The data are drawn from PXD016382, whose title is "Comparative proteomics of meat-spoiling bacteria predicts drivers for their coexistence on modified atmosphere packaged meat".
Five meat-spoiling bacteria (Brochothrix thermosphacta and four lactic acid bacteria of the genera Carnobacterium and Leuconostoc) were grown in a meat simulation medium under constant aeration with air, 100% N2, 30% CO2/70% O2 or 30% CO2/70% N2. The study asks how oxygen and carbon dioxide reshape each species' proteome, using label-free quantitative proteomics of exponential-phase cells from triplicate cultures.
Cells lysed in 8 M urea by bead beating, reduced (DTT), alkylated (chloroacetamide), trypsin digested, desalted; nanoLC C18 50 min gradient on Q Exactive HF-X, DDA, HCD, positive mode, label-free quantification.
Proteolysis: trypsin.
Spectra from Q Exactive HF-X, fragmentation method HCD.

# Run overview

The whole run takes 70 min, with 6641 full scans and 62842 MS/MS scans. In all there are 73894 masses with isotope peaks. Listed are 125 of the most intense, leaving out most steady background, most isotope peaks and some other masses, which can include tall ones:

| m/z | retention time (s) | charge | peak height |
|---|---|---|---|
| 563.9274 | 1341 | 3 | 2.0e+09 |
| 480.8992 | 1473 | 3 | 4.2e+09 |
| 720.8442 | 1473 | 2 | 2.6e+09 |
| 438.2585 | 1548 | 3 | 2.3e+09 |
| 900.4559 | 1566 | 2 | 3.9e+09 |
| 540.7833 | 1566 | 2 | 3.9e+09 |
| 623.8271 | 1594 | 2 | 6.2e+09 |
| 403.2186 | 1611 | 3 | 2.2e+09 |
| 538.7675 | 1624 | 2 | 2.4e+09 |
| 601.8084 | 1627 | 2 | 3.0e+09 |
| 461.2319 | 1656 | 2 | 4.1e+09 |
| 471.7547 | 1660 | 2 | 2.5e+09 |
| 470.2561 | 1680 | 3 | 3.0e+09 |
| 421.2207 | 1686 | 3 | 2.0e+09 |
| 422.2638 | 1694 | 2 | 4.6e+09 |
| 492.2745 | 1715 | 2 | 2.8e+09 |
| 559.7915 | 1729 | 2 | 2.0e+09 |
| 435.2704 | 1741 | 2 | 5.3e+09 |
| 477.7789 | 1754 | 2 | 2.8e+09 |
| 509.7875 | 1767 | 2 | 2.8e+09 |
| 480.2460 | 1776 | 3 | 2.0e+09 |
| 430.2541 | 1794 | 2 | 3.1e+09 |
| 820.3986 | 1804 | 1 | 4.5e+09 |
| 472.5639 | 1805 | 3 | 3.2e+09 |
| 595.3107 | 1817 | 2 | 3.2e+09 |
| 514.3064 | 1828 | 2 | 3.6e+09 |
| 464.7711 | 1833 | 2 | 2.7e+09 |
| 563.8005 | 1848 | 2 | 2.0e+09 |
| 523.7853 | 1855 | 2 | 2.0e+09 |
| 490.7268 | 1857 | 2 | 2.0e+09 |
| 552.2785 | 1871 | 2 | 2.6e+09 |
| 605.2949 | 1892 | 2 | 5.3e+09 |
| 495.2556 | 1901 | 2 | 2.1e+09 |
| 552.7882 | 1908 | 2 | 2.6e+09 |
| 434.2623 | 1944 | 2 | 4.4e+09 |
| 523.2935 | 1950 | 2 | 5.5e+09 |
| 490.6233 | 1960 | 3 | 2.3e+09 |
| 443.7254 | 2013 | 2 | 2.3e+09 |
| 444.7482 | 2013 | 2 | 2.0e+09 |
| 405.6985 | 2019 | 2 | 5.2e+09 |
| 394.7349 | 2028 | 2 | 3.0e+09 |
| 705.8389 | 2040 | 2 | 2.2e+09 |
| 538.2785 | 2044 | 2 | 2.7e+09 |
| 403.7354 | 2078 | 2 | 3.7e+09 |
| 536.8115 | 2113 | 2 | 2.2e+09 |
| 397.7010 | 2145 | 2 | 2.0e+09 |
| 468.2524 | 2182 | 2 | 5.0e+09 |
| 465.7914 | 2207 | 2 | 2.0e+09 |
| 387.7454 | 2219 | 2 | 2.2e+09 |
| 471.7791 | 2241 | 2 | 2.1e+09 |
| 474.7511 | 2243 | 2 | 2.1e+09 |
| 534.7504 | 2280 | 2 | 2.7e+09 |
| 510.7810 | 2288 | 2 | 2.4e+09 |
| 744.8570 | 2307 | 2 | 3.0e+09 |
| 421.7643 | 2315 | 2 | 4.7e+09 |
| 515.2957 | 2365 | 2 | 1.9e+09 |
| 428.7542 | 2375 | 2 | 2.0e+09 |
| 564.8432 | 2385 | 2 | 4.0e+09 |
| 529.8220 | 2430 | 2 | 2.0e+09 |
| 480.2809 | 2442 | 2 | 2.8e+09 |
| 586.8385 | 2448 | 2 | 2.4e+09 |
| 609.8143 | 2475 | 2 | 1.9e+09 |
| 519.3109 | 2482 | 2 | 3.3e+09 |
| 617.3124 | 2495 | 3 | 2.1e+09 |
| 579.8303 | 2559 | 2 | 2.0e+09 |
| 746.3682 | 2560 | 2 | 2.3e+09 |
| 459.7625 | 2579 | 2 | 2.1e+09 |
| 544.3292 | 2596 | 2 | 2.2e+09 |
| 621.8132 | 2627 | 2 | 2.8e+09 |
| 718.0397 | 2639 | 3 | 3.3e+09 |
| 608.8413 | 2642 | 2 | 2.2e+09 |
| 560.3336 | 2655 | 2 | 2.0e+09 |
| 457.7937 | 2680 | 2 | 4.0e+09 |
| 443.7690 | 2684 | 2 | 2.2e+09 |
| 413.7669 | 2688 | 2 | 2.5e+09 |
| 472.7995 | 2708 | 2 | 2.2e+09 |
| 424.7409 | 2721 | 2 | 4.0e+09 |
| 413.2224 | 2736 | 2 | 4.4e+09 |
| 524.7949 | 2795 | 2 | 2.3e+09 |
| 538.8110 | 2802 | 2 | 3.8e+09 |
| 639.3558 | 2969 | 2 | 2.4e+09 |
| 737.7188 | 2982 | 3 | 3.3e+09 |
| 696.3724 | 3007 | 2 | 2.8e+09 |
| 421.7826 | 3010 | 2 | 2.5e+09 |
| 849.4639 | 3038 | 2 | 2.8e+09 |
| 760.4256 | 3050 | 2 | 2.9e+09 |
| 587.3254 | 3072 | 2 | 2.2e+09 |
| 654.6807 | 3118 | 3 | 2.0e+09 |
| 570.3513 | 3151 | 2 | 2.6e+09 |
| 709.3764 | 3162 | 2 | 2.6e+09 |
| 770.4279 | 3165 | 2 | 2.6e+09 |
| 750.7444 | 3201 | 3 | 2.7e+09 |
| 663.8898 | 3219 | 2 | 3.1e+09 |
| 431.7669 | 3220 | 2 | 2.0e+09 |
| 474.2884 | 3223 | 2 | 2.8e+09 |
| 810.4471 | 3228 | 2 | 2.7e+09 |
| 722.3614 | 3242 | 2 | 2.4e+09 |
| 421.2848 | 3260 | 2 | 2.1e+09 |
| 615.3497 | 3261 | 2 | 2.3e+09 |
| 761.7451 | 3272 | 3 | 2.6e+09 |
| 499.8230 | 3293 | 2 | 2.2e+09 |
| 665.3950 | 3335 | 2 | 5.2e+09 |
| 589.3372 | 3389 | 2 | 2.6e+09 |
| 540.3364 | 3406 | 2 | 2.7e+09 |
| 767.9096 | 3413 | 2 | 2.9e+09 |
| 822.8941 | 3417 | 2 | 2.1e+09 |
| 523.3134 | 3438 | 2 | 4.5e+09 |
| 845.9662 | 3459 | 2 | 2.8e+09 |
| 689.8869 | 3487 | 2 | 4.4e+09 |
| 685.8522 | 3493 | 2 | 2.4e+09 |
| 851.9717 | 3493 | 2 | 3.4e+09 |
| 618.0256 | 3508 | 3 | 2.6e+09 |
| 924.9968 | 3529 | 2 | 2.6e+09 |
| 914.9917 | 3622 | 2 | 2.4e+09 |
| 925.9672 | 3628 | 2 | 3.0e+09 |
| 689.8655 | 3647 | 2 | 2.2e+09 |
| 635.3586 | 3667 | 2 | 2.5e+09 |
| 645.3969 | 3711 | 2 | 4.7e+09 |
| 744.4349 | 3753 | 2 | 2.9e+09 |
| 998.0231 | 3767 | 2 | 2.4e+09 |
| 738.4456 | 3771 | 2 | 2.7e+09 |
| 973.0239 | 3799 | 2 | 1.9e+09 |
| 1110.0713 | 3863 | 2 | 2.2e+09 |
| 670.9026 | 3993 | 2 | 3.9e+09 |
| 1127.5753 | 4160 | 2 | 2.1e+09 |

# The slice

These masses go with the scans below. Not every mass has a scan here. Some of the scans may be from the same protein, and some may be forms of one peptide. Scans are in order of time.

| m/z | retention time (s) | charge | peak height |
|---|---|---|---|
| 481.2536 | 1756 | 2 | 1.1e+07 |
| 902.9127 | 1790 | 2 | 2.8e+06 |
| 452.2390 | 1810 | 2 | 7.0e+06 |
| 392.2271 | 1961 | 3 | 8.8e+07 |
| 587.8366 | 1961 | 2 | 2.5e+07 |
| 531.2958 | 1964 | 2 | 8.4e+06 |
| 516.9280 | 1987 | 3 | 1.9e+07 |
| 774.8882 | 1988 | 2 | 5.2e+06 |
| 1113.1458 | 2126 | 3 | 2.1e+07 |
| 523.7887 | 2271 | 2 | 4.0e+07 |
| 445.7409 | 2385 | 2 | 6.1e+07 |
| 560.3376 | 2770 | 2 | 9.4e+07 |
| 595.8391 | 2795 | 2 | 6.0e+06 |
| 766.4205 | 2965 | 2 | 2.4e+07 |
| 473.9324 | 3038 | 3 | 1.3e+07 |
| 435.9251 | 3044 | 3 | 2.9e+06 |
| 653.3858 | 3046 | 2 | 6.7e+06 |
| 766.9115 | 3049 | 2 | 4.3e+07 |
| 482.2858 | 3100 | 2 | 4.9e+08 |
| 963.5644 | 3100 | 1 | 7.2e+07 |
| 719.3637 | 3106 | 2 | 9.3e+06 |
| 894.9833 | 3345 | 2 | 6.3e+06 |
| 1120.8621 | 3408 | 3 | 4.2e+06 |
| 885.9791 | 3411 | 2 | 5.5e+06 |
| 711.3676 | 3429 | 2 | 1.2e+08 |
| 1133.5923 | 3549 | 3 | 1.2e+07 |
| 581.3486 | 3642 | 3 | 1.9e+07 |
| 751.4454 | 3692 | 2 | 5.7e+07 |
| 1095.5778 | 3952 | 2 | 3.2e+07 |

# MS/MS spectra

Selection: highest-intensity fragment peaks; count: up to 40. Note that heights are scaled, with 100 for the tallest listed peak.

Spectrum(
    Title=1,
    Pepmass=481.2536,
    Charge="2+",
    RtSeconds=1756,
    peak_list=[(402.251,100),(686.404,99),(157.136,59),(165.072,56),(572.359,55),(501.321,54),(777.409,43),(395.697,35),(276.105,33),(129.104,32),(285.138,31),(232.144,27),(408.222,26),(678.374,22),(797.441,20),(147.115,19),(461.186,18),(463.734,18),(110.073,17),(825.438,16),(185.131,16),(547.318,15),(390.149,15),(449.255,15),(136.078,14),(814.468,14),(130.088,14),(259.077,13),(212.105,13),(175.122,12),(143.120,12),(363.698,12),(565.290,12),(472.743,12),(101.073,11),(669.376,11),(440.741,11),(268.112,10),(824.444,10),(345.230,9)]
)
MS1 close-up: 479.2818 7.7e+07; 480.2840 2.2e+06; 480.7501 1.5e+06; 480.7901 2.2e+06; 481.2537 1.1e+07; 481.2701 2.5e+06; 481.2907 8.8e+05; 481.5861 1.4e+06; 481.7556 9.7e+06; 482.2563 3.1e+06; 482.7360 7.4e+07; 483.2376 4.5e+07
Ions assigned:
175.122 → y1 +R
232.144 → y2 +G
345.230 → y3 +L
402.251 → y4 +G
501.321 → y5 +V
572.359 → y6 +A
686.404 → y7 +N
814.468 → y8 +Q
276.105 → b2 +M[+15.9949]Q
390.149 → b3 +N
461.186 → b4 +A
669.376 → y7-NH3
797.441 → y8-NH3
212.105 → b2-CH4SO
259.077 → b2-NH3
449.255 → prec-CH4SO++
472.743 → prec-NH3++
101.073 → immonium Q
Best candidate: M[+15.9949]QNAVGLGR (very high, 99%)
Source protein: Tryptophan--tRNA ligase (trpS, A0AAW9K864)

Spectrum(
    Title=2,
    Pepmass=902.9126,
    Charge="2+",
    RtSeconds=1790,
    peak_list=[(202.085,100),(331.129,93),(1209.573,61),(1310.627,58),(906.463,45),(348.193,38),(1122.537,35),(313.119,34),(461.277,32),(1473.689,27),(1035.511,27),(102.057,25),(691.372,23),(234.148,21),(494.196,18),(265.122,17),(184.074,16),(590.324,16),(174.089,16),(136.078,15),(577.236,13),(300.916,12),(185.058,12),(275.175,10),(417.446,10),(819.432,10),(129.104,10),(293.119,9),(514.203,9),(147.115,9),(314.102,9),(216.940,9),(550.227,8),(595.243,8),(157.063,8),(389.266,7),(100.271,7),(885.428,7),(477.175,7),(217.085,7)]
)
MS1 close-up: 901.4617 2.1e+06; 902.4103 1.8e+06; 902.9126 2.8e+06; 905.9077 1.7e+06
Ions assigned:
147.115 → y1 +K
234.148 → y2 +S
348.193 → y3 +N
461.277 → y4 +L
590.324 → y5 +E
691.372 → y6 +T
819.432 → y7 +Q
906.463 → y8 +S
1035.511 → y9 +E
1122.537 → y10 +S
1209.573 → y11 +S
1310.627 → y12 +T
1473.689 → y13 +Y
202.085 → b2 +NS
331.129 → b3 +E
494.196 → b4 +Y
595.243 → b5 +T
129.104 → y1-H2O
184.074 → b2-H2O
185.058 → b2-NH3
313.119 → b3-H2O
314.102 → b3-NH3
477.175 → b4-NH3
577.236 → b5-H2O
174.089 → a2
217.085 → internal SE
265.122 → internal YT
293.119 → internal EY
102.057 → immonium E
136.078 → immonium Y
Best candidate: NSEYTSSESQTELNSK selected as M+1 (very high, 99%)
Source protein: DUF4349 domain-containing protein (RAK27_06980, A0AAW9JUY3)

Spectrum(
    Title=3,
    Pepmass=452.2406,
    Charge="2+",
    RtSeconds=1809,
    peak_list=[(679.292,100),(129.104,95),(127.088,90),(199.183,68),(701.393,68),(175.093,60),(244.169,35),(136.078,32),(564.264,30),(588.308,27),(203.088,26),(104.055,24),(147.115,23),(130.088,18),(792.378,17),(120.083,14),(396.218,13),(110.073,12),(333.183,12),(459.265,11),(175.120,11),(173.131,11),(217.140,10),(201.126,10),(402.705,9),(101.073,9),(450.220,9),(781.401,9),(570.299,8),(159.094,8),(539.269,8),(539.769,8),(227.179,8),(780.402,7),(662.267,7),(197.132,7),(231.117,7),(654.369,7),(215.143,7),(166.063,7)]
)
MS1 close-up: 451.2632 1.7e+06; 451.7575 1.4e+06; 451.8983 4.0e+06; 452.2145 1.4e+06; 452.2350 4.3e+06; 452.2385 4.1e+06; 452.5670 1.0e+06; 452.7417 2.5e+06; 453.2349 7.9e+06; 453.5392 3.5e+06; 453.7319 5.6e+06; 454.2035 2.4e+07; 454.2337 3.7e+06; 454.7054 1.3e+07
Ions assigned:
147.115 → y1 +K
244.169 → y2 +P
459.265 → y4 +NT
588.308 → y5 +E
701.393 → y6 +L
203.088 → b2 +AM
129.104 → y1-H2O
130.088 → y1-NH3
570.299 → y5-H2O
175.093 → a2
104.055 → immonium M
Best candidate: AMLENTPK (high, 95%)
Source protein: DUF4349 domain-containing protein (RAK27_06980, A0AAW9JUY3)

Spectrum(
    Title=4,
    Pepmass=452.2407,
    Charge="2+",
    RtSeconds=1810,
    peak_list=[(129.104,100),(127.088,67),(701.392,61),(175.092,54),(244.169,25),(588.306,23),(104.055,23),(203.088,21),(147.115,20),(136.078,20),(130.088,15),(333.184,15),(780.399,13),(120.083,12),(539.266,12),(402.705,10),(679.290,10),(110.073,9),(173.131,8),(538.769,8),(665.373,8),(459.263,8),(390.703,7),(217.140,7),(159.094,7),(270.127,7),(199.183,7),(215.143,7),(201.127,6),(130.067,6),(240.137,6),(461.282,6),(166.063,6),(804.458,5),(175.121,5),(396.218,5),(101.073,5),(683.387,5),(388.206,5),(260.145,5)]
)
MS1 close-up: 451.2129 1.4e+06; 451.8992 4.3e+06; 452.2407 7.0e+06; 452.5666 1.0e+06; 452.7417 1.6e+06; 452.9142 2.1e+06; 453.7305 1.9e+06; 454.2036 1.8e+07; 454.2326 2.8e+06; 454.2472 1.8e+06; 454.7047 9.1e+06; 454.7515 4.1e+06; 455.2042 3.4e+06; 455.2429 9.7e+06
Same precursor as scan 3 and at about the same time. Recurring here: that scan's b2, y1, y2, y4, y5 and y6.
Ions assigned:
147.115 → y1 +K
244.169 → y2 +P
459.263 → y4 +NT
588.306 → y5 +E
701.392 → y6 +L
203.088 → b2 +AM
129.104 → y1-H2O
130.088 → y1-NH3
683.387 → y6-H2O
175.092 → a2
104.055 → immonium M
Best candidate: AMLENTPK (very high, 99%)
Source protein: DUF4349 domain-containing protein (RAK27_06980, A0AAW9JUY3)

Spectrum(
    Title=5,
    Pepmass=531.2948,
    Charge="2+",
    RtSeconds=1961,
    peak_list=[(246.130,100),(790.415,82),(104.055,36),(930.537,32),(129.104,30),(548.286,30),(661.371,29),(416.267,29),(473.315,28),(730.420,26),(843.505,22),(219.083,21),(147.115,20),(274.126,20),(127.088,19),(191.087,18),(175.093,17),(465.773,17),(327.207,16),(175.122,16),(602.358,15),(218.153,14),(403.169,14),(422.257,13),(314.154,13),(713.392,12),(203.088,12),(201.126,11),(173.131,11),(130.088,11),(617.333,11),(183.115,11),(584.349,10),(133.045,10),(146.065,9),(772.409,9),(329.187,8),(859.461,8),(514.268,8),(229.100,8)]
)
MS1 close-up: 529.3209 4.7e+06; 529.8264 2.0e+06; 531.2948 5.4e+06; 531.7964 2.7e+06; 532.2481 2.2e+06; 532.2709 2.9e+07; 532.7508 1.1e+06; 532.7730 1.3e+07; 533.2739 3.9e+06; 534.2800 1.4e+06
Ions assigned:
147.115 → y1 +K
473.315 → y4 +PTK
602.358 → y5 +E
730.420 → y6 +Q
843.505 → y7 +L
422.257 → y7++
930.537 → y8 +S
465.773 → y8++
219.083 → b2 +MS
129.104 → y1-H2O
130.088 → y1-NH3
584.349 → y5-H2O
713.392 → y6-NH3
314.154 → b3-H2O
191.087 → a2
327.207 → internal PTK
329.187 → internal SLQ
104.055 → immonium M
Best candidate: MSLQEPTKK (very high, 99%)
Source protein: Tryptophan--tRNA ligase (trpS, A0AAW9K864)

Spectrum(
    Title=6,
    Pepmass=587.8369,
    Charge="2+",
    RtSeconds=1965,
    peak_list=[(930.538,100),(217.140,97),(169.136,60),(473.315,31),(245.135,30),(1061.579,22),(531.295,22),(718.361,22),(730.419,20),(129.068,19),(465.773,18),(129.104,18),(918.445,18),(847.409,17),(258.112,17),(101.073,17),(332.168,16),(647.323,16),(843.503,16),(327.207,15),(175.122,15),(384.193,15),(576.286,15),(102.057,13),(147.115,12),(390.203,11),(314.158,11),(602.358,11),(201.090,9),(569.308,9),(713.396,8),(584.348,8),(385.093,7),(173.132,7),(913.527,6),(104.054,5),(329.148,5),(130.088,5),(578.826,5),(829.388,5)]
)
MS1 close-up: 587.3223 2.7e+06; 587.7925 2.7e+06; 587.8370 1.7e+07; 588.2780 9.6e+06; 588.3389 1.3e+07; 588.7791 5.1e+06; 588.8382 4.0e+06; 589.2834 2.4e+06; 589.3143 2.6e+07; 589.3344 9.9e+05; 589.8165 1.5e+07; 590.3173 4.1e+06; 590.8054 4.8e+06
Compared with scan 5, the neutral mass is about 113.08 Da heavier. The peaks in common include that scan's y1, y4, y5, y6, y7, y8 and y8++. Shifted by that mass: scan 5's b2 to 332.168 (b3 here).
Ions assigned:
147.115 → y1 +K
473.315 → y4 +PTK
602.358 → y5 +E
730.419 → y6 +Q
843.503 → y7 +L
930.538 → y8 +S
465.773 → y8++
1061.579 → y9 +M
531.295 → y9++
245.135 → b2 +IM
332.168 → b3 +S
129.104 → y1-H2O
130.088 → y1-NH3
584.348 → y5-H2O
713.396 → y6-NH3
314.158 → b3-H2O
217.140 → a2
578.826 → prec-H2O++
327.207 → internal PTK
101.073 → immonium Q
102.057 → immonium E
104.054 → immonium M
Best candidate: IMSLQEPTKK (very high, 99%)
Source protein: Tryptophan--tRNA ligase (trpS, A0AAW9K864)
Looks chimeric with: GAEAEAAWNEK (2+, m/z 588.28): b2 129.068, b3 258.112, b4 329.148, y3 390.203, y4 576.286, y5 647.323, y6 718.361, y7 847.409, y8 918.445

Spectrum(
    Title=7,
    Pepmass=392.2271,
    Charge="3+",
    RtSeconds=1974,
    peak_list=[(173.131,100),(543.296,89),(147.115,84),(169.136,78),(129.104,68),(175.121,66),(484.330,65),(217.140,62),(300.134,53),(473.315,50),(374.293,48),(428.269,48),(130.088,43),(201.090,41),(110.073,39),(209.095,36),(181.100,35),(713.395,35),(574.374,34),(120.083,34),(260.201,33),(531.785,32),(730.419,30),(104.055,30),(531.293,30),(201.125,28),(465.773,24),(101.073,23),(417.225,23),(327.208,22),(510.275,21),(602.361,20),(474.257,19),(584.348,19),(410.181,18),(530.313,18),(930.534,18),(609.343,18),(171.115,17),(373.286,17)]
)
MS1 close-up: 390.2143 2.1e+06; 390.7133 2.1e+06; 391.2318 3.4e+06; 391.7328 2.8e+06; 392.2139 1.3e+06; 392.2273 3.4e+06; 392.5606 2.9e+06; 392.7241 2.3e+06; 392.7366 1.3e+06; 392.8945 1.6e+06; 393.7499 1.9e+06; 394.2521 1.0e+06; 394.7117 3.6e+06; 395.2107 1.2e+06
The same neutral mass as scan 6, in a different charge state and at about the same time. The peaks in common include that scan's y1, y4, y5, y6, y8, y8++ and y9++.
Ions assigned:
147.115 → y1 +K
473.315 → y4 +PTK
602.361 → y5 +E
730.419 → y6 +Q
930.534 → y8 +SL
465.773 → y8++
531.293 → y9++ +M
129.104 → y1-H2O
130.088 → y1-NH3
584.348 → y5-H2O
713.395 → y6-NH3
217.140 → a2
327.208 → internal PTK
101.073 → immonium Q
104.055 → immonium M
Best candidate: IMSLQEPTKK (very high, 99%)
Source protein: Tryptophan--tRNA ligase (trpS, A0AAW9K864)

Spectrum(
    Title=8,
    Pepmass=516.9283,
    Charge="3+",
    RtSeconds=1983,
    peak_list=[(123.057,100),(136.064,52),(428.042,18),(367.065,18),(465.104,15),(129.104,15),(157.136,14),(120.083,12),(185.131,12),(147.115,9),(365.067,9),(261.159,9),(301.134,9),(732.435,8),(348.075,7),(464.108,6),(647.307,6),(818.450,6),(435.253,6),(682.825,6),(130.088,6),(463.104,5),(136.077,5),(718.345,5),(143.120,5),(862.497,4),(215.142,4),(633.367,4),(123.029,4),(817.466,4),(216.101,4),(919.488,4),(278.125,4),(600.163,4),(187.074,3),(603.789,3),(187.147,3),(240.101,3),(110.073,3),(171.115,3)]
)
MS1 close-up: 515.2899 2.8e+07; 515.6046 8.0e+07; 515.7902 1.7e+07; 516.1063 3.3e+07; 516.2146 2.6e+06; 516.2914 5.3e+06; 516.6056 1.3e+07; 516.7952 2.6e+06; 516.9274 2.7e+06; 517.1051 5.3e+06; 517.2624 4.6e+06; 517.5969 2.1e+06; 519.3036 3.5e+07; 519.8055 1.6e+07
Ions assigned:
147.115 → y1 +K
261.159 → y2 +N
603.789 → y10++
647.307 → y11++ +S
682.825 → y12++ +A
718.345 → y13++ +A
185.131 → b2 +IA
129.104 → y1-H2O
130.088 → y1-NH3
157.136 → a2
216.101 → internal ASG
110.073 → immonium H
120.083 → immonium F
Best candidate: IAASGETTHC[+57.0215]FINK (high, 90%)
Source protein: Acyl-CoA thioesterase (RAK27_10005, A0AAW9JWJ9)

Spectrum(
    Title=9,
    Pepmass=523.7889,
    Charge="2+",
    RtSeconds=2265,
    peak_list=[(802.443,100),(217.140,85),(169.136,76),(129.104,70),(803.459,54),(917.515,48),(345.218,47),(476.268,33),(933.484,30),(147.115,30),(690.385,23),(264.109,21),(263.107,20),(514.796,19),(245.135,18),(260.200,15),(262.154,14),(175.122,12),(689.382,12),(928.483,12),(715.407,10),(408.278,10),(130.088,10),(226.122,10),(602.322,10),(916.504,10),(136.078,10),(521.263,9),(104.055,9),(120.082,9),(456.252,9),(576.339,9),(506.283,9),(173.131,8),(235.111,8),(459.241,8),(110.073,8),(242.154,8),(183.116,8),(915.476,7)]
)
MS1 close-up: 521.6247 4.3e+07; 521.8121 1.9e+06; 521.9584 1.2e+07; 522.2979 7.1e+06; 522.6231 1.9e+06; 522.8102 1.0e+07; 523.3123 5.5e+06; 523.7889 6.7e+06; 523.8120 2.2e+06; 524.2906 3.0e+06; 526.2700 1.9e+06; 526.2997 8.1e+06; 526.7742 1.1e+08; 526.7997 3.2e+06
Against scan 6, this peptide measures about 128.10 Da lighter. The peaks in common include that scan's b2 and y1. Moved by the same mass: that scan's y4 to 345.218 (y3 here), y6 to 602.322 (y5 here), y7 to 715.407 (y6 here), y8 to 802.443 (y7 here), y9 to 933.484 (y8 here).
Ions assigned:
147.115 → y1 +K
345.218 → y3 +PT
602.322 → y5 +QE
715.407 → y6 +L
802.443 → y7 +S
933.484 → y8 +M
245.135 → b2 +IM
129.104 → y1-H2O
130.088 → y1-NH3
456.252 → y4-H2O
915.476 → y8-H2O
217.140 → a2
104.055 → immonium M
Best candidate: IMSLQEPTK (very high, 99%)
Source protein: Tryptophan--tRNA ligase (trpS, A0AAW9K864)

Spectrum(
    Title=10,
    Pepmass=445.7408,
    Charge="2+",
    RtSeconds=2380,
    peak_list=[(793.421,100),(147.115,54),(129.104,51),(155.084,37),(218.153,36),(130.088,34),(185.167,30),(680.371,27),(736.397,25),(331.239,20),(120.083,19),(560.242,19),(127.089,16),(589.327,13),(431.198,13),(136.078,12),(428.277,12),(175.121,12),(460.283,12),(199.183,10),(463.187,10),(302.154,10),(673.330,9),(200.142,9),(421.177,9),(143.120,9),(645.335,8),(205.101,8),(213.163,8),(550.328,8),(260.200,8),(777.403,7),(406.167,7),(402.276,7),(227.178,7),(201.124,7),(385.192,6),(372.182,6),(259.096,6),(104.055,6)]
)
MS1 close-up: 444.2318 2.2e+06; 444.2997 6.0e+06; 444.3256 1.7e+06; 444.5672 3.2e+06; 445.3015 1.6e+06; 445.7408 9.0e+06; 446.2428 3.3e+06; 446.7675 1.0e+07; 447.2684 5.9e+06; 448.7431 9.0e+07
Ions assigned:
147.115 → y1 +K
218.153 → y2 +A
331.239 → y3 +L
460.283 → y4 +E
589.327 → y5 +E
736.397 → y6 +F
793.421 → y7 +G
155.084 → b2 +PG
302.154 → b3 +F
431.198 → b4 +E
560.242 → b5 +E
673.330 → b6 +L
129.104 → y1-H2O
130.088 → y1-NH3
200.142 → y2-H2O
201.124 → y2-NH3
127.089 → a2
645.335 → a6
205.101 → internal GF
259.096 → internal EE
372.182 → internal EEL
406.167 → internal FEE
463.187 → internal GFEE
120.083 → immonium F
Best candidate: PGFEELAK (very high, 99%)
Source protein: Glucose-6-phosphate isomerase (pgi, A0AAW9K0W1)

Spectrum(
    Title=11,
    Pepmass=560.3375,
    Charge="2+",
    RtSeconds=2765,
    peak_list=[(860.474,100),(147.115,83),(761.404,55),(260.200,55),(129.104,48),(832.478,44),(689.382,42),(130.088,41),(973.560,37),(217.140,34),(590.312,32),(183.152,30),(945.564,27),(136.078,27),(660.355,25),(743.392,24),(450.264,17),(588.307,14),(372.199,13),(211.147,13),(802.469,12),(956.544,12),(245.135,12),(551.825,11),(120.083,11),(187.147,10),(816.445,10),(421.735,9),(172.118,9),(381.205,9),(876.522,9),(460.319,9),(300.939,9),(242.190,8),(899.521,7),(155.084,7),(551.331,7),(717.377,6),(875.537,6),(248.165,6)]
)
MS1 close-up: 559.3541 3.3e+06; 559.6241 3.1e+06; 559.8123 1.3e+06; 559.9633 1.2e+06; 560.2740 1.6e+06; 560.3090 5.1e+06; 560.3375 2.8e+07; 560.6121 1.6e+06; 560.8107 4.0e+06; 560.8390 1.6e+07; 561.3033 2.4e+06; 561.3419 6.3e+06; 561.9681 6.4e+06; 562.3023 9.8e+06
Ions assigned:
147.115 → y1 +K
260.200 → y2 +I
460.319 → y4 +TV
660.355 → b5
761.404 → b6 +T
381.205 → b6++
860.474 → b7 +V
973.560 → b8 +I
129.104 → y1-H2O
130.088 → y1-NH3
242.190 → y2-H2O
743.392 → b6-H2O
372.199 → b6-H2O++
421.735 → b7-H2O++
832.478 → a7
945.564 → a8
551.331 → prec-H2O++
551.825 → prec-NH3++
120.083 → immonium F
Best candidate: RNIFETVIK (very high, 99%)
Source protein: Glucose-6-phosphate isomerase (pgi, A0AAW9K0W1)
Looks chimeric with: YGPIVTWQR (2+, m/z 560.31): y4 590.312, y5 689.382, y6 802.469, y7 899.521, y8 956.544

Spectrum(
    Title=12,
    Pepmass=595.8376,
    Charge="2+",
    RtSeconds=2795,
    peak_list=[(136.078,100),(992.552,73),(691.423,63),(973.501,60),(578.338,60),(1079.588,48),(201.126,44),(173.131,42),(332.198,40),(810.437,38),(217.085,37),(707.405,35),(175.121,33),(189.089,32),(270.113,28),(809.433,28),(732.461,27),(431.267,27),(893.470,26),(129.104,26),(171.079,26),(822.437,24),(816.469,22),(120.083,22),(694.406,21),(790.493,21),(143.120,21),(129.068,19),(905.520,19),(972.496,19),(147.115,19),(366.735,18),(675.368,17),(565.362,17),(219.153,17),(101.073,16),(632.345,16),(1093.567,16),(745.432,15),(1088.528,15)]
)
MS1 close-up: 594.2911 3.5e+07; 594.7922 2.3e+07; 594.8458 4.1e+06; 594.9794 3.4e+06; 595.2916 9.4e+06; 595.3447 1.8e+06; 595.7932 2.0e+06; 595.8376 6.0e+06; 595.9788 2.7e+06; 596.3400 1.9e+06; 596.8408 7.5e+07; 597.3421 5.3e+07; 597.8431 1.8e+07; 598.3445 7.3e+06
Ions assigned:
175.121 → y1 +R
632.345 → y6
745.432 → y7 +I
816.469 → y8 +A
219.153 → a2
120.083 → immonium F
Best candidate: VFQAIEAGLSR (high, 90%)
Source protein: DUF4349 domain-containing protein (RAK27_06980, A0AAW9JUY3)

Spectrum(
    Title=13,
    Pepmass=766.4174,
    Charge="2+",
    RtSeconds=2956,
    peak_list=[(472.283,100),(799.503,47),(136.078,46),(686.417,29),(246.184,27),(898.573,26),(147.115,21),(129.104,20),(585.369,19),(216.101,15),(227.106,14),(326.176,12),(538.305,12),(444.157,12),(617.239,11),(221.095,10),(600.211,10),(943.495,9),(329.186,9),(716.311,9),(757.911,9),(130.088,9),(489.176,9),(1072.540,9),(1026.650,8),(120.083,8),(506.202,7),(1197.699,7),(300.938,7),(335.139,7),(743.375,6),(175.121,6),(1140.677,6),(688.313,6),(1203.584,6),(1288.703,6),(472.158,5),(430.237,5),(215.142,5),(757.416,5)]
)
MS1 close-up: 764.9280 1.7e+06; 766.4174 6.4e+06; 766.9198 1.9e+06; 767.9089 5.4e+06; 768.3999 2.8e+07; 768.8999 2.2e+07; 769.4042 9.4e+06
Ions assigned:
147.115 → y1 +K
246.184 → y2 +V
472.283 → y4 +PE
585.369 → y5 +L
686.417 → y6 +T
799.503 → y7 +L
898.573 → y8 +V
1140.677 → y10 +NQ
1197.699 → y11 +G
221.095 → b2 +YG
335.139 → b3 +N
506.202 → b5 +GN
129.104 → y1-H2O
130.088 → y1-NH3
489.176 → b5-NH3
617.239 → b6-NH3
716.311 → b7-NH3
757.416 → prec-H2O++
757.911 → prec-NH3++
215.142 → internal LT
227.106 → internal PE
326.176 → internal PEV
136.078 → immonium Y
Best candidate: YGNGNQVLTLPEVK (very high, 99%)
Source protein: Tryptophan--tRNA ligase (trpS, A0AAW9K864)

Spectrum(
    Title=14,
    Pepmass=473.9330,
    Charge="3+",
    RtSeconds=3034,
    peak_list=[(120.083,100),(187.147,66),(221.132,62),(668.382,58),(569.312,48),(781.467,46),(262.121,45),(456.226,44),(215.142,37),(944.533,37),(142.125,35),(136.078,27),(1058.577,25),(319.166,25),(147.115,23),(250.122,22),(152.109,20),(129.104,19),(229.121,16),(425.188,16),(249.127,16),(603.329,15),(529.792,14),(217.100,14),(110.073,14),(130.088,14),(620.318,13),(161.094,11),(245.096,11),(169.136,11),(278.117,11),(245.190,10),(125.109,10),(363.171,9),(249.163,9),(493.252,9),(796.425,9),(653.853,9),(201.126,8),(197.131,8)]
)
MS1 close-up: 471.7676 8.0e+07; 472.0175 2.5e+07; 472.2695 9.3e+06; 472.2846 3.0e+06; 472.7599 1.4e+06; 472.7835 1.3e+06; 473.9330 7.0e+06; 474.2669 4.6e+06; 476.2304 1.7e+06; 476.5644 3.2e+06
Ions assigned:
147.115 → y1 +K
319.166 → y3 +GD
456.226 → y4 +H
569.312 → y5 +L
668.382 → y6 +V
781.467 → y7 +L
944.533 → y8 +Y
1058.577 → y9 +N
529.792 → y9++
603.329 → y10++ +F
653.853 → y11++ +T
215.142 → b2 +LT
129.104 → y1-H2O
130.088 → y1-NH3
197.131 → b2-H2O
187.147 → a2
221.132 → internal TF-CO
249.127 → internal TF
250.122 → internal NY-CO
262.121 → internal FN
278.117 → internal NY
363.171 → internal TFN
425.188 → internal FNY
110.073 → immonium H
120.083 → immonium F
136.078 → immonium Y
Best candidate: LTFNYLVLHGDK (very high, 99%)
Source protein: Acyl-CoA thioesterase (RAK27_10005, A0AAW9JWJ9)

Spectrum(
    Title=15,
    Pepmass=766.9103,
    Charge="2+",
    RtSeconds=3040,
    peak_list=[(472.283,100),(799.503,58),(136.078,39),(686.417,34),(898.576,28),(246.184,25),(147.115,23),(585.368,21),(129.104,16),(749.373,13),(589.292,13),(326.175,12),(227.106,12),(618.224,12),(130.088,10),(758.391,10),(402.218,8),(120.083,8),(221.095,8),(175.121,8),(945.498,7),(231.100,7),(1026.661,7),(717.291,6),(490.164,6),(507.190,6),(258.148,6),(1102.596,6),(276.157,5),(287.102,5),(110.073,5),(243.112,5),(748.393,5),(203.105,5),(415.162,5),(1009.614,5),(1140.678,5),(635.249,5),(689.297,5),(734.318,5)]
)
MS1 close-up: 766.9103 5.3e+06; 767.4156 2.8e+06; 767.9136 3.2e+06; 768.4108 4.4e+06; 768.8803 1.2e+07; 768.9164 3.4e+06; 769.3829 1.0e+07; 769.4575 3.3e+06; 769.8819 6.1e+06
Relative to scan 13, this peptide measures about 0.99 Da heavier. The peaks in common include scan 13's y1, y2, y4, y5, y6, y7, y8 and y10. Moved by the same mass: that scan's b5 to 507.190.
Ions assigned:
147.115 → y1 +K
246.184 → y2 +V
472.283 → y4 +PE
585.368 → y5 +L
686.417 → y6 +T
799.503 → y7 +L
898.576 → y8 +V
1140.678 → y10 +NQ
221.095 → b2 +YG
507.190 → b5 +N[+0.9840]GN
635.249 → b6 +Q
734.318 → b7 +V
129.104 → y1-H2O
130.088 → y1-NH3
1009.614 → y9-NH3
490.164 → b5-NH3
618.224 → b6-NH3
717.291 → b7-NH3
758.391 → prec-NH3++
227.106 → internal PE
243.112 → internal NQ
287.102 → internal N[+0.9840]GN
326.175 → internal PEV
415.162 → internal N[+0.9840]GNQ
136.078 → immonium Y
Best candidate: YGN[+0.9840]GNQVLTLPEVK (high, 95%)
Source protein: Tryptophan--tRNA ligase (trpS, A0AAW9K864)

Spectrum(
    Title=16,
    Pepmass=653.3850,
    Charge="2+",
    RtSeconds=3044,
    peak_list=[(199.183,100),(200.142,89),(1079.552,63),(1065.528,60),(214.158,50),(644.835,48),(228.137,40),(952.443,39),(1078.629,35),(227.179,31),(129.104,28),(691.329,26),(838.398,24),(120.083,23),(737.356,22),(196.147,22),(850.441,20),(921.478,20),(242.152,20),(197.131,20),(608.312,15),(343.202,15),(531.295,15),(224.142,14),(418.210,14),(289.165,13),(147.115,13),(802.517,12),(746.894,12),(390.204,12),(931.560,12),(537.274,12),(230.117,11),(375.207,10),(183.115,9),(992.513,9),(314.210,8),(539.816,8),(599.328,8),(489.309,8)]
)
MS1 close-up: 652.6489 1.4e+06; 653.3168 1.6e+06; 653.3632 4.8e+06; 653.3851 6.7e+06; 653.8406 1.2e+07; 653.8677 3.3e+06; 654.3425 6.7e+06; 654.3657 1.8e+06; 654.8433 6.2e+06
Ions assigned:
147.115 → y1 +K
489.309 → y4 +KVD
802.517 → y7 +TVI
931.560 → y8 +E
1078.629 → y9 +F
539.816 → y9++
228.137 → b2 +NI
375.207 → b3 +F
129.104 → y1-H2O
343.202 → y3-H2O
200.142 → a2
314.210 → internal TVI
120.083 → immonium F
Best candidate: NIFETVIKVDK (very high, 99%)
Source protein: Glucose-6-phosphate isomerase (pgi, A0AAW9K0W1)

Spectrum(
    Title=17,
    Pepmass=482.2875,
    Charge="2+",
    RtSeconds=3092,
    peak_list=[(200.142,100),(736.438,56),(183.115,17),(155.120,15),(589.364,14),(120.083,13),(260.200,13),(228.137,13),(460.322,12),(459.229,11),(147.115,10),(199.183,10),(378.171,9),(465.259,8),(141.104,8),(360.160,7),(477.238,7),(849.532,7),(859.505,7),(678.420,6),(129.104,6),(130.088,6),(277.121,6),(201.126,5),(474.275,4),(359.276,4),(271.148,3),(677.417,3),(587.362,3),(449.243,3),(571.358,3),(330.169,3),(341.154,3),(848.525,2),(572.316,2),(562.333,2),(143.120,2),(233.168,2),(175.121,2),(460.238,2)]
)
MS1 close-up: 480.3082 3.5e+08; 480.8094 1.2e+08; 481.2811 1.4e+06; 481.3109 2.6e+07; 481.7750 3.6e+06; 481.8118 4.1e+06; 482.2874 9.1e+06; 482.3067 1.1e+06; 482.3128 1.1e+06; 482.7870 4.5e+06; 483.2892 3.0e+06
Against scan 11, the neutral mass is about 156.10 Da lighter. Recurring here: scan 11's y1, y2 and y4.
Ions assigned:
147.115 → y1 +K
260.200 → y2 +I
460.322 → y4 +TV
589.364 → y5 +E
736.438 → y6 +F
228.137 → b2 +NI
129.104 → y1-H2O
130.088 → y1-NH3
571.358 → y5-H2O
200.142 → a2
183.115 → internal TV-H2O
201.126 → internal TV
277.121 → internal FE
330.169 → internal ETV
360.160 → internal FET-H2O
378.171 → internal FET
477.238 → internal FETV
120.083 → immonium F
Best candidate: NIFETVIK (very high, 99%)
Source protein: Glucose-6-phosphate isomerase (pgi, A0AAW9K0W1)

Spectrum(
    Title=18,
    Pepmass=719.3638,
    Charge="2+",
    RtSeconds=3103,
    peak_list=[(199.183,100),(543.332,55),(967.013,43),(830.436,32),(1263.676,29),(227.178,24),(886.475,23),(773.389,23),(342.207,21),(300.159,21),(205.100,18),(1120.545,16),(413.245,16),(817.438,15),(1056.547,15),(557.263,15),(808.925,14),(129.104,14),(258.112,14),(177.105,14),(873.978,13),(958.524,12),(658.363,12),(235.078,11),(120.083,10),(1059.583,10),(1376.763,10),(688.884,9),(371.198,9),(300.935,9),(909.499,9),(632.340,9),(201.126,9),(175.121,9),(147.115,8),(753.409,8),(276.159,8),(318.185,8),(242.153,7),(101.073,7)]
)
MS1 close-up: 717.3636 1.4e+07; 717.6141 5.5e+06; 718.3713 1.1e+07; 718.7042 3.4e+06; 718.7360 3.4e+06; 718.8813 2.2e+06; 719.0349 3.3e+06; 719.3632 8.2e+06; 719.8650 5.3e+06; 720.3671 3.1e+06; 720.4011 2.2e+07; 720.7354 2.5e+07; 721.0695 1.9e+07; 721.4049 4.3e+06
Ions assigned:
175.121 → y1 +R
543.332 → y5
658.363 → y6 +D
773.389 → y7 +D
886.475 → y8 +L
1120.545 → y10 +SM[+15.9949]
205.100 → b2 +GF
318.185 → b3 +I
1056.547 → y10-CH4SO
177.105 → a2
120.083 → immonium F
Best candidate: GFISM[+15.9949]LDDPASIR (very high, 99%)
Source protein: Tryptophan--tRNA ligase (trpS, A0AAW9K864)

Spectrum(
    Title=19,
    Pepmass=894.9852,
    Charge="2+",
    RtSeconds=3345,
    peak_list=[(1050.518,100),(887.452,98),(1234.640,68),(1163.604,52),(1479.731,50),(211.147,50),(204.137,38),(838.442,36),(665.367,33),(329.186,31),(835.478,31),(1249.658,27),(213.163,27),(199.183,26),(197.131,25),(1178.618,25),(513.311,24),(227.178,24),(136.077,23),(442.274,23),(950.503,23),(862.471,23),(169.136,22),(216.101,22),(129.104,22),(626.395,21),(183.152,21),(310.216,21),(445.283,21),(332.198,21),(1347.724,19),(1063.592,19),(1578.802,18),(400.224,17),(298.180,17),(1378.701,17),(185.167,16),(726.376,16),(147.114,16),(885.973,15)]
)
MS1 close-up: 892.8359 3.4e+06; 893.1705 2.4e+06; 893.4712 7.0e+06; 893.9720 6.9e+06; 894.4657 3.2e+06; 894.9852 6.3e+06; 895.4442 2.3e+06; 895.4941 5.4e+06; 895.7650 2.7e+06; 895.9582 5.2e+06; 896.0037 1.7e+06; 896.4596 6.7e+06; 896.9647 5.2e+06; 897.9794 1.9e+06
Ions assigned:
147.114 → y1 +K
204.137 → y2 +G
332.198 → y3 +Q
445.283 → y4 +L
665.367 → y6 +GY
835.478 → y8 +GL
950.503 → y9 +D
1063.592 → y10 +L
1178.618 → y11 +D
1249.658 → y12 +A
1378.701 → y13 +E
838.442 → y16++ +PVT
211.147 → b2 +IP
310.216 → b3 +V
726.376 → b7
129.104 → y1-H2O
1163.604 → b12-H2O
183.152 → a2
885.973 → prec-H2O++
169.136 → internal PV-CO
197.131 → internal PV
298.180 → internal PVT
136.077 → immonium Y
Best candidate: IPVTEADLDGLGYLQGK (very high, 99%)
Source protein: Glucose-6-phosphate isomerase (pgi, A0AAW9K0W1)
Looks chimeric with: LISQLAIYPC[+57.0215]EVNIR (2+, m/z 895.00): b2 227.178, b4 442.274, b6 626.395, y7 887.452, y8 1050.518, y10 1234.640, y11 1347.724

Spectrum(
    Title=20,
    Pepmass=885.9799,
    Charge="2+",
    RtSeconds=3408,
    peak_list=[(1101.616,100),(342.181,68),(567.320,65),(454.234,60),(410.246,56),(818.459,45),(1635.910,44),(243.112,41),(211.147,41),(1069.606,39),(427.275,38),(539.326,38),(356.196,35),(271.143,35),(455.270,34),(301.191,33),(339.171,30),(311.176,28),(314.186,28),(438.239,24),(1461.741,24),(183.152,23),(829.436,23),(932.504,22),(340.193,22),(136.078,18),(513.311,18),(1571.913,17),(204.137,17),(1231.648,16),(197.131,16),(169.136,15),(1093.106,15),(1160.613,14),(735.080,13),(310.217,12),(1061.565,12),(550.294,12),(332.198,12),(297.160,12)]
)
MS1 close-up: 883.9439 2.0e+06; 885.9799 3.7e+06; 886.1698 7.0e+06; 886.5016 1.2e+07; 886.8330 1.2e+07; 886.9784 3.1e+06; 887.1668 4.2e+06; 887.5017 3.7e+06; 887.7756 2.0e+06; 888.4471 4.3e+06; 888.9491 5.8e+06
Ions assigned: none
Best candidate: unidentified

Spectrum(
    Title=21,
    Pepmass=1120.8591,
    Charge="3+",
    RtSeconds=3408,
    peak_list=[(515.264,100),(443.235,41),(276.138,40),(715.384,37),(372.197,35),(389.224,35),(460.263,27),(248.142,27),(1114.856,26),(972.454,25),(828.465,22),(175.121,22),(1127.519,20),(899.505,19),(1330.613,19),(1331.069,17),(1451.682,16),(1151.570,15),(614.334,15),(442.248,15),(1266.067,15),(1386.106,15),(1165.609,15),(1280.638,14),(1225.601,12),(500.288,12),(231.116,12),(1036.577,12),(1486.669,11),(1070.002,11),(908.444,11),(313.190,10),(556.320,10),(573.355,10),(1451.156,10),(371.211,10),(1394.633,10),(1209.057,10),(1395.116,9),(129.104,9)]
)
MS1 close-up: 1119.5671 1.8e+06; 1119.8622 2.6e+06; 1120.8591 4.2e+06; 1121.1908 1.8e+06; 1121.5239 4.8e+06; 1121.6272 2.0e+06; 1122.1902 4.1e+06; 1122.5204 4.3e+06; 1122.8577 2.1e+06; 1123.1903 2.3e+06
Ions assigned:
175.121 → y1 +R
515.264 → y4 +PQD
614.334 → y5 +V
715.384 → y6 +T
828.465 → y7 +I
899.505 → y8 +A
1036.577 → y9 +H
1165.609 → y10 +E
1280.638 → y11 +D
908.444 → y15++
1070.002 → y17++ +C[+57.0215]Y
1127.519 → y18++ +D
1209.057 → y19++ +Y
1266.067 → y20++ +N
1394.633 → y22++ +QE
1451.156 → y23++ +L
1486.669 → y24++ +A
276.138 → b2 +QF
389.224 → b3 +I
460.263 → b4 +A
573.355 → b5 +L
1386.106 → y22-NH3++
371.211 → b3-H2O
372.197 → b3-NH3
442.248 → b4-H2O
443.235 → b4-NH3
556.320 → b5-NH3
248.142 → a2
1114.856 → prec-H2O+++
313.190 → internal ALQ
Best candidate: QFIALQENYDC[+57.0215]YYC[+57.0215]IVDEHAITVPQDR (very high, 99%)
Source protein: Tryptophan--tRNA ligase (trpS, A0AAW9K864)

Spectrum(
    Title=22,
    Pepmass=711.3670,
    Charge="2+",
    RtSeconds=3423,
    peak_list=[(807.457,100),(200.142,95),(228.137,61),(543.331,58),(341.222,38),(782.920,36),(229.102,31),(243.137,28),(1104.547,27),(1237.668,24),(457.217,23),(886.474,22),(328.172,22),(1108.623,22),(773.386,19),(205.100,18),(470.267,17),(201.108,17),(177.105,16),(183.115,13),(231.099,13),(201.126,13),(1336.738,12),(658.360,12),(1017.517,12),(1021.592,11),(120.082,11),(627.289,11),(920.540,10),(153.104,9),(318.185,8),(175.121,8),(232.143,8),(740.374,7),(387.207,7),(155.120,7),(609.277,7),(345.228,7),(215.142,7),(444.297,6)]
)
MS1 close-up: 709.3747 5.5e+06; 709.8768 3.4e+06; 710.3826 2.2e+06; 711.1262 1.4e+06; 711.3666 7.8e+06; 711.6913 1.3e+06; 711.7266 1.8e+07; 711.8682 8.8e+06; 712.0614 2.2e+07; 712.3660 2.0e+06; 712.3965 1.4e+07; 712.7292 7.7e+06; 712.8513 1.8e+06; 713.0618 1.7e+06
Compared with scan 18, the neutral mass is about 15.99 Da lighter. The peaks in common include scan 18's b2, b3, y1, y5, y6, y7 and y8. Shifted by that mass: that scan's y10 to 1104.547.
Ions assigned:
175.121 → y1 +R
543.331 → y5
658.360 → y6 +D
773.386 → y7 +D
886.474 → y8 +L
1017.517 → y9 +M
1104.547 → y10 +S
205.100 → b2 +GF
318.185 → b3 +I
387.207 → b4-H2O
177.105 → a2
120.082 → immonium F
Best candidate: GFISMLDDPASIR (very high, 99%)
Source protein: Tryptophan--tRNA ligase (trpS, A0AAW9K864)
Looks chimeric with: NLIEVPMVESTIPHEVIGR (3+, m/z 711.73): b2 228.137, y2 232.143, b3 341.222, y3 345.228, y4 444.297, b4 470.267, y7 807.457, y8 920.540, y9 1021.592, y10 1108.623, y11 1237.668, y12 1336.738

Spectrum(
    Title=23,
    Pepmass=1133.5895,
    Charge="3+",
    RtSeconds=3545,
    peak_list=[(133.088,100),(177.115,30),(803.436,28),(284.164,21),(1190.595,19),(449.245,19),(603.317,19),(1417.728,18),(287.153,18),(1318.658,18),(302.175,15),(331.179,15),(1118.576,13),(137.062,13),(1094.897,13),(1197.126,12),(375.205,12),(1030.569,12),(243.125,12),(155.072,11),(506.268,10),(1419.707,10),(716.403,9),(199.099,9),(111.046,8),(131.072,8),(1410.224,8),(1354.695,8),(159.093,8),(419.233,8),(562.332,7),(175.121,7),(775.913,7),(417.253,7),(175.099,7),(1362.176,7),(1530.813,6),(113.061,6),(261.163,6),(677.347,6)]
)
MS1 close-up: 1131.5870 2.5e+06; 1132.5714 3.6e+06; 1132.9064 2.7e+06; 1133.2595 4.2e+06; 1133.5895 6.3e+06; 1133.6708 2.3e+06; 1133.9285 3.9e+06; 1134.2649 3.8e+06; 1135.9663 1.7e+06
Ions assigned:
175.121 → y1 +R
417.253 → y3 +LE
603.317 → y5 +GE
716.403 → y6 +L
803.436 → y7 +S
1030.569 → y9 +NI
1190.595 → y10 +C[+57.0215]
1318.658 → y11 +Q
1417.728 → y12 +V
1530.813 → y13 +I
1197.126 → y21++
1354.695 → y24++ +SEV
302.175 → b3 +STI
449.245 → b4 +F
562.332 → b5 +I
1410.224 → y25-NH3++
284.164 → b3-H2O
261.163 → internal IF
159.093 → immonium W
Best candidate: STIFIQSEVPAHTQAAWIVQC[+57.0215]NISLGELER selected as M+1 (moderate, 65%); alternatively STIFIQ[+0.9840]SEVPAHTQAAWIVQC[+57.0215]NISLGELER (very low, 35%)
Either deamidation, or the instrument picked a heavier isotope.
Source protein: Tryptophan--tRNA ligase (trpS, A0AAW9K864)

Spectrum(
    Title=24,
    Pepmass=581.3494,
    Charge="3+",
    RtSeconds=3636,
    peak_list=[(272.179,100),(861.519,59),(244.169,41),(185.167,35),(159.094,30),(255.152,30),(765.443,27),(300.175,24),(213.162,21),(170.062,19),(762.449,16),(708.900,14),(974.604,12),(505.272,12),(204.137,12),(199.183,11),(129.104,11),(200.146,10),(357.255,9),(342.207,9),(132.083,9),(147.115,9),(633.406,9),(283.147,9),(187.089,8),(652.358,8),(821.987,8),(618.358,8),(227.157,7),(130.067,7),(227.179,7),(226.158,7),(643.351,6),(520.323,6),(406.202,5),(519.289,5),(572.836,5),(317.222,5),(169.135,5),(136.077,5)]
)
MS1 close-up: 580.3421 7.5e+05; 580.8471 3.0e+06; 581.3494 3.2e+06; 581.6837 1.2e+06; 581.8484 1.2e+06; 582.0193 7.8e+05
Ions assigned:
147.115 → y1 +K
204.137 → y2 +G
317.222 → y3 +L
652.358 → y11++
708.900 → y12++ +L
765.443 → y13++ +L
821.987 → y14++ +L
213.162 → b2 +VL
129.104 → y1-H2O
643.351 → y11-H2O++
185.167 → a2
Best candidate: VLLLEQDKLMELLGK (very high, 99%)
Source protein: DUF4349 domain-containing protein (RAK27_06980, A0AAW9JUY3)

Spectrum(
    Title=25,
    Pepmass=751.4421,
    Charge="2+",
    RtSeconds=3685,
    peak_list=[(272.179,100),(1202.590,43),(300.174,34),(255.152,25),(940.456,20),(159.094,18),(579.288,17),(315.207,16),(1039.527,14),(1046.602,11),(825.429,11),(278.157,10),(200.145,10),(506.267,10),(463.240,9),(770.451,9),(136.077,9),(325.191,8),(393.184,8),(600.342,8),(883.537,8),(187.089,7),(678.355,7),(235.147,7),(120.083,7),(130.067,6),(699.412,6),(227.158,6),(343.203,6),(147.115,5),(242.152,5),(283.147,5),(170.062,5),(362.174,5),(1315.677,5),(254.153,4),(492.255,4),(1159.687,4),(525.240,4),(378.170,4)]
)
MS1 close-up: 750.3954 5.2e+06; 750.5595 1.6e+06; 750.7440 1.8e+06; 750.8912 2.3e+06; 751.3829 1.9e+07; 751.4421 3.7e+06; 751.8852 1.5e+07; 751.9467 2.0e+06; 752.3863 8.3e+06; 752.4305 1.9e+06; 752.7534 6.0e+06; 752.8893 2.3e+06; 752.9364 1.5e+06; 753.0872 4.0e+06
Ions assigned:
147.115 → y1 +K
315.207 → y3 +PA
600.342 → y6 +GLD
699.412 → y7 +V
770.451 → y8 +A
883.537 → y9 +L
1046.602 → y10 +Y
1159.687 → y11 +L
343.203 → b4
254.153 → b3-H2O
325.191 → b4-H2O
136.077 → immonium Y
Best candidate: GLTALYLAVGLDPAK (very high, 99%)
Source protein: Tryptophan--tRNA ligase (trpS, A0AAW9K864)
Looks chimeric with: WIYVDFVSVDMK (2+, m/z 751.38): y2 278.157, b2 300.174, y3 393.184, b3 463.240, y4 492.255, y5 579.288, y6 678.355, y7 825.429, y8 940.456, y9 1039.527, y10 1202.590, y11 1315.677

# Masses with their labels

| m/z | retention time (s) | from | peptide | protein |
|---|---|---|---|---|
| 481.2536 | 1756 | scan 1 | M[+15.9949]QNAVGLGR | trpS |
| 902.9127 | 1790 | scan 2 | NSEYTSSESQTELNSK selected as M+1 | DUF4349 domain-containing protein (A0AAW9JUY3) |
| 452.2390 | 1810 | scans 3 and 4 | AMLENTPK | DUF4349 domain-containing protein (A0AAW9JUY3) |
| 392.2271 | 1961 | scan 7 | IMSLQEPTKK | trpS |
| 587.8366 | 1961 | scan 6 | IMSLQEPTKK | trpS |
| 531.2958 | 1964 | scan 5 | MSLQEPTKK | trpS |
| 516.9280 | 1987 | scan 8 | IAASGETTHC[+57.0215]FINK | Acyl-CoA thioesterase (A0AAW9JWJ9) |
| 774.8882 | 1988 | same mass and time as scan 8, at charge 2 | IAASGETTHC[+57.0215]FINK | Acyl-CoA thioesterase (A0AAW9JWJ9) |
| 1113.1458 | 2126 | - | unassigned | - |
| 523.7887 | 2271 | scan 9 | IMSLQEPTK | trpS |
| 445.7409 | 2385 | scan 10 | PGFEELAK | pgi |
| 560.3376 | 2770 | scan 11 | RNIFETVIK | pgi |
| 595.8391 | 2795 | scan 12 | VFQAIEAGLSR | DUF4349 domain-containing protein (A0AAW9JUY3) |
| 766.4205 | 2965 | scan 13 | YGNGNQVLTLPEVK | trpS |
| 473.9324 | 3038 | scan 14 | LTFNYLVLHGDK | Acyl-CoA thioesterase (A0AAW9JWJ9) |
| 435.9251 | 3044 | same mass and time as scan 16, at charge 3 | NIFETVIKVDK | pgi |
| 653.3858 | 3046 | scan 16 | NIFETVIKVDK | pgi |
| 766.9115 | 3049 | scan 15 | YGN[+0.9840]GNQVLTLPEVK | trpS |
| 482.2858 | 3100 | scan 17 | NIFETVIK | pgi |
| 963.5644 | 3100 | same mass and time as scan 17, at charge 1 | NIFETVIK | pgi |
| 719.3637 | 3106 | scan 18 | GFISM[+15.9949]LDDPASIR | trpS |
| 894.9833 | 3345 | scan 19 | IPVTEADLDGLGYLQGK | pgi |
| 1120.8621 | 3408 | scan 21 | QFIALQENYDC[+57.0215]YYC[+57.0215]IVDEHAITVPQDR | trpS |
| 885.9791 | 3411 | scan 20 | unassigned | - |
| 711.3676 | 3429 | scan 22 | GFISMLDDPASIR | trpS |
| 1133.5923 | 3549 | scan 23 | STIFIQSEVPAHTQAAWIVQC[+57.0215]NISLGELER selected as M+1 (uncertain) | trpS |
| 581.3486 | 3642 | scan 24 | VLLLEQDKLMELLGK | DUF4349 domain-containing protein (A0AAW9JUY3) |
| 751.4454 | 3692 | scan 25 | GLTALYLAVGLDPAK | trpS |
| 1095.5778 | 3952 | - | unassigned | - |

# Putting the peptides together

- Scans 1, 5, 6, 7, 9, 13, 15, 18, 21, 22, 23 and 25: 9 peptides of Tryptophan--tRNA ligase (trpS, A0AAW9K864). These scans cover residues 25-51, 60-104, 167-180, 188-197, 207-219 and 323-331 of its 333 residues.
- Scans 2, 3, 4, 12 and 24: 4 peptides of DUF4349 domain-containing protein (RAK27_06980, A0AAW9JUY3). These scans cover residues 22-32, 66-89 and 238-252 of its 367 residues.
- Scans 8 and 14: 2 peptides of Acyl-CoA thioesterase (RAK27_10005, A0AAW9JWJ9). These scans cover residues 88-113 of its 139 residues.
- Scans 10, 11, 16, 17 and 19: 5 peptides of Glucose-6-phosphate isomerase (pgi, A0AAW9K0W1). These scans cover residues 322-333, 340-356 and 435-442 of its 448 residues.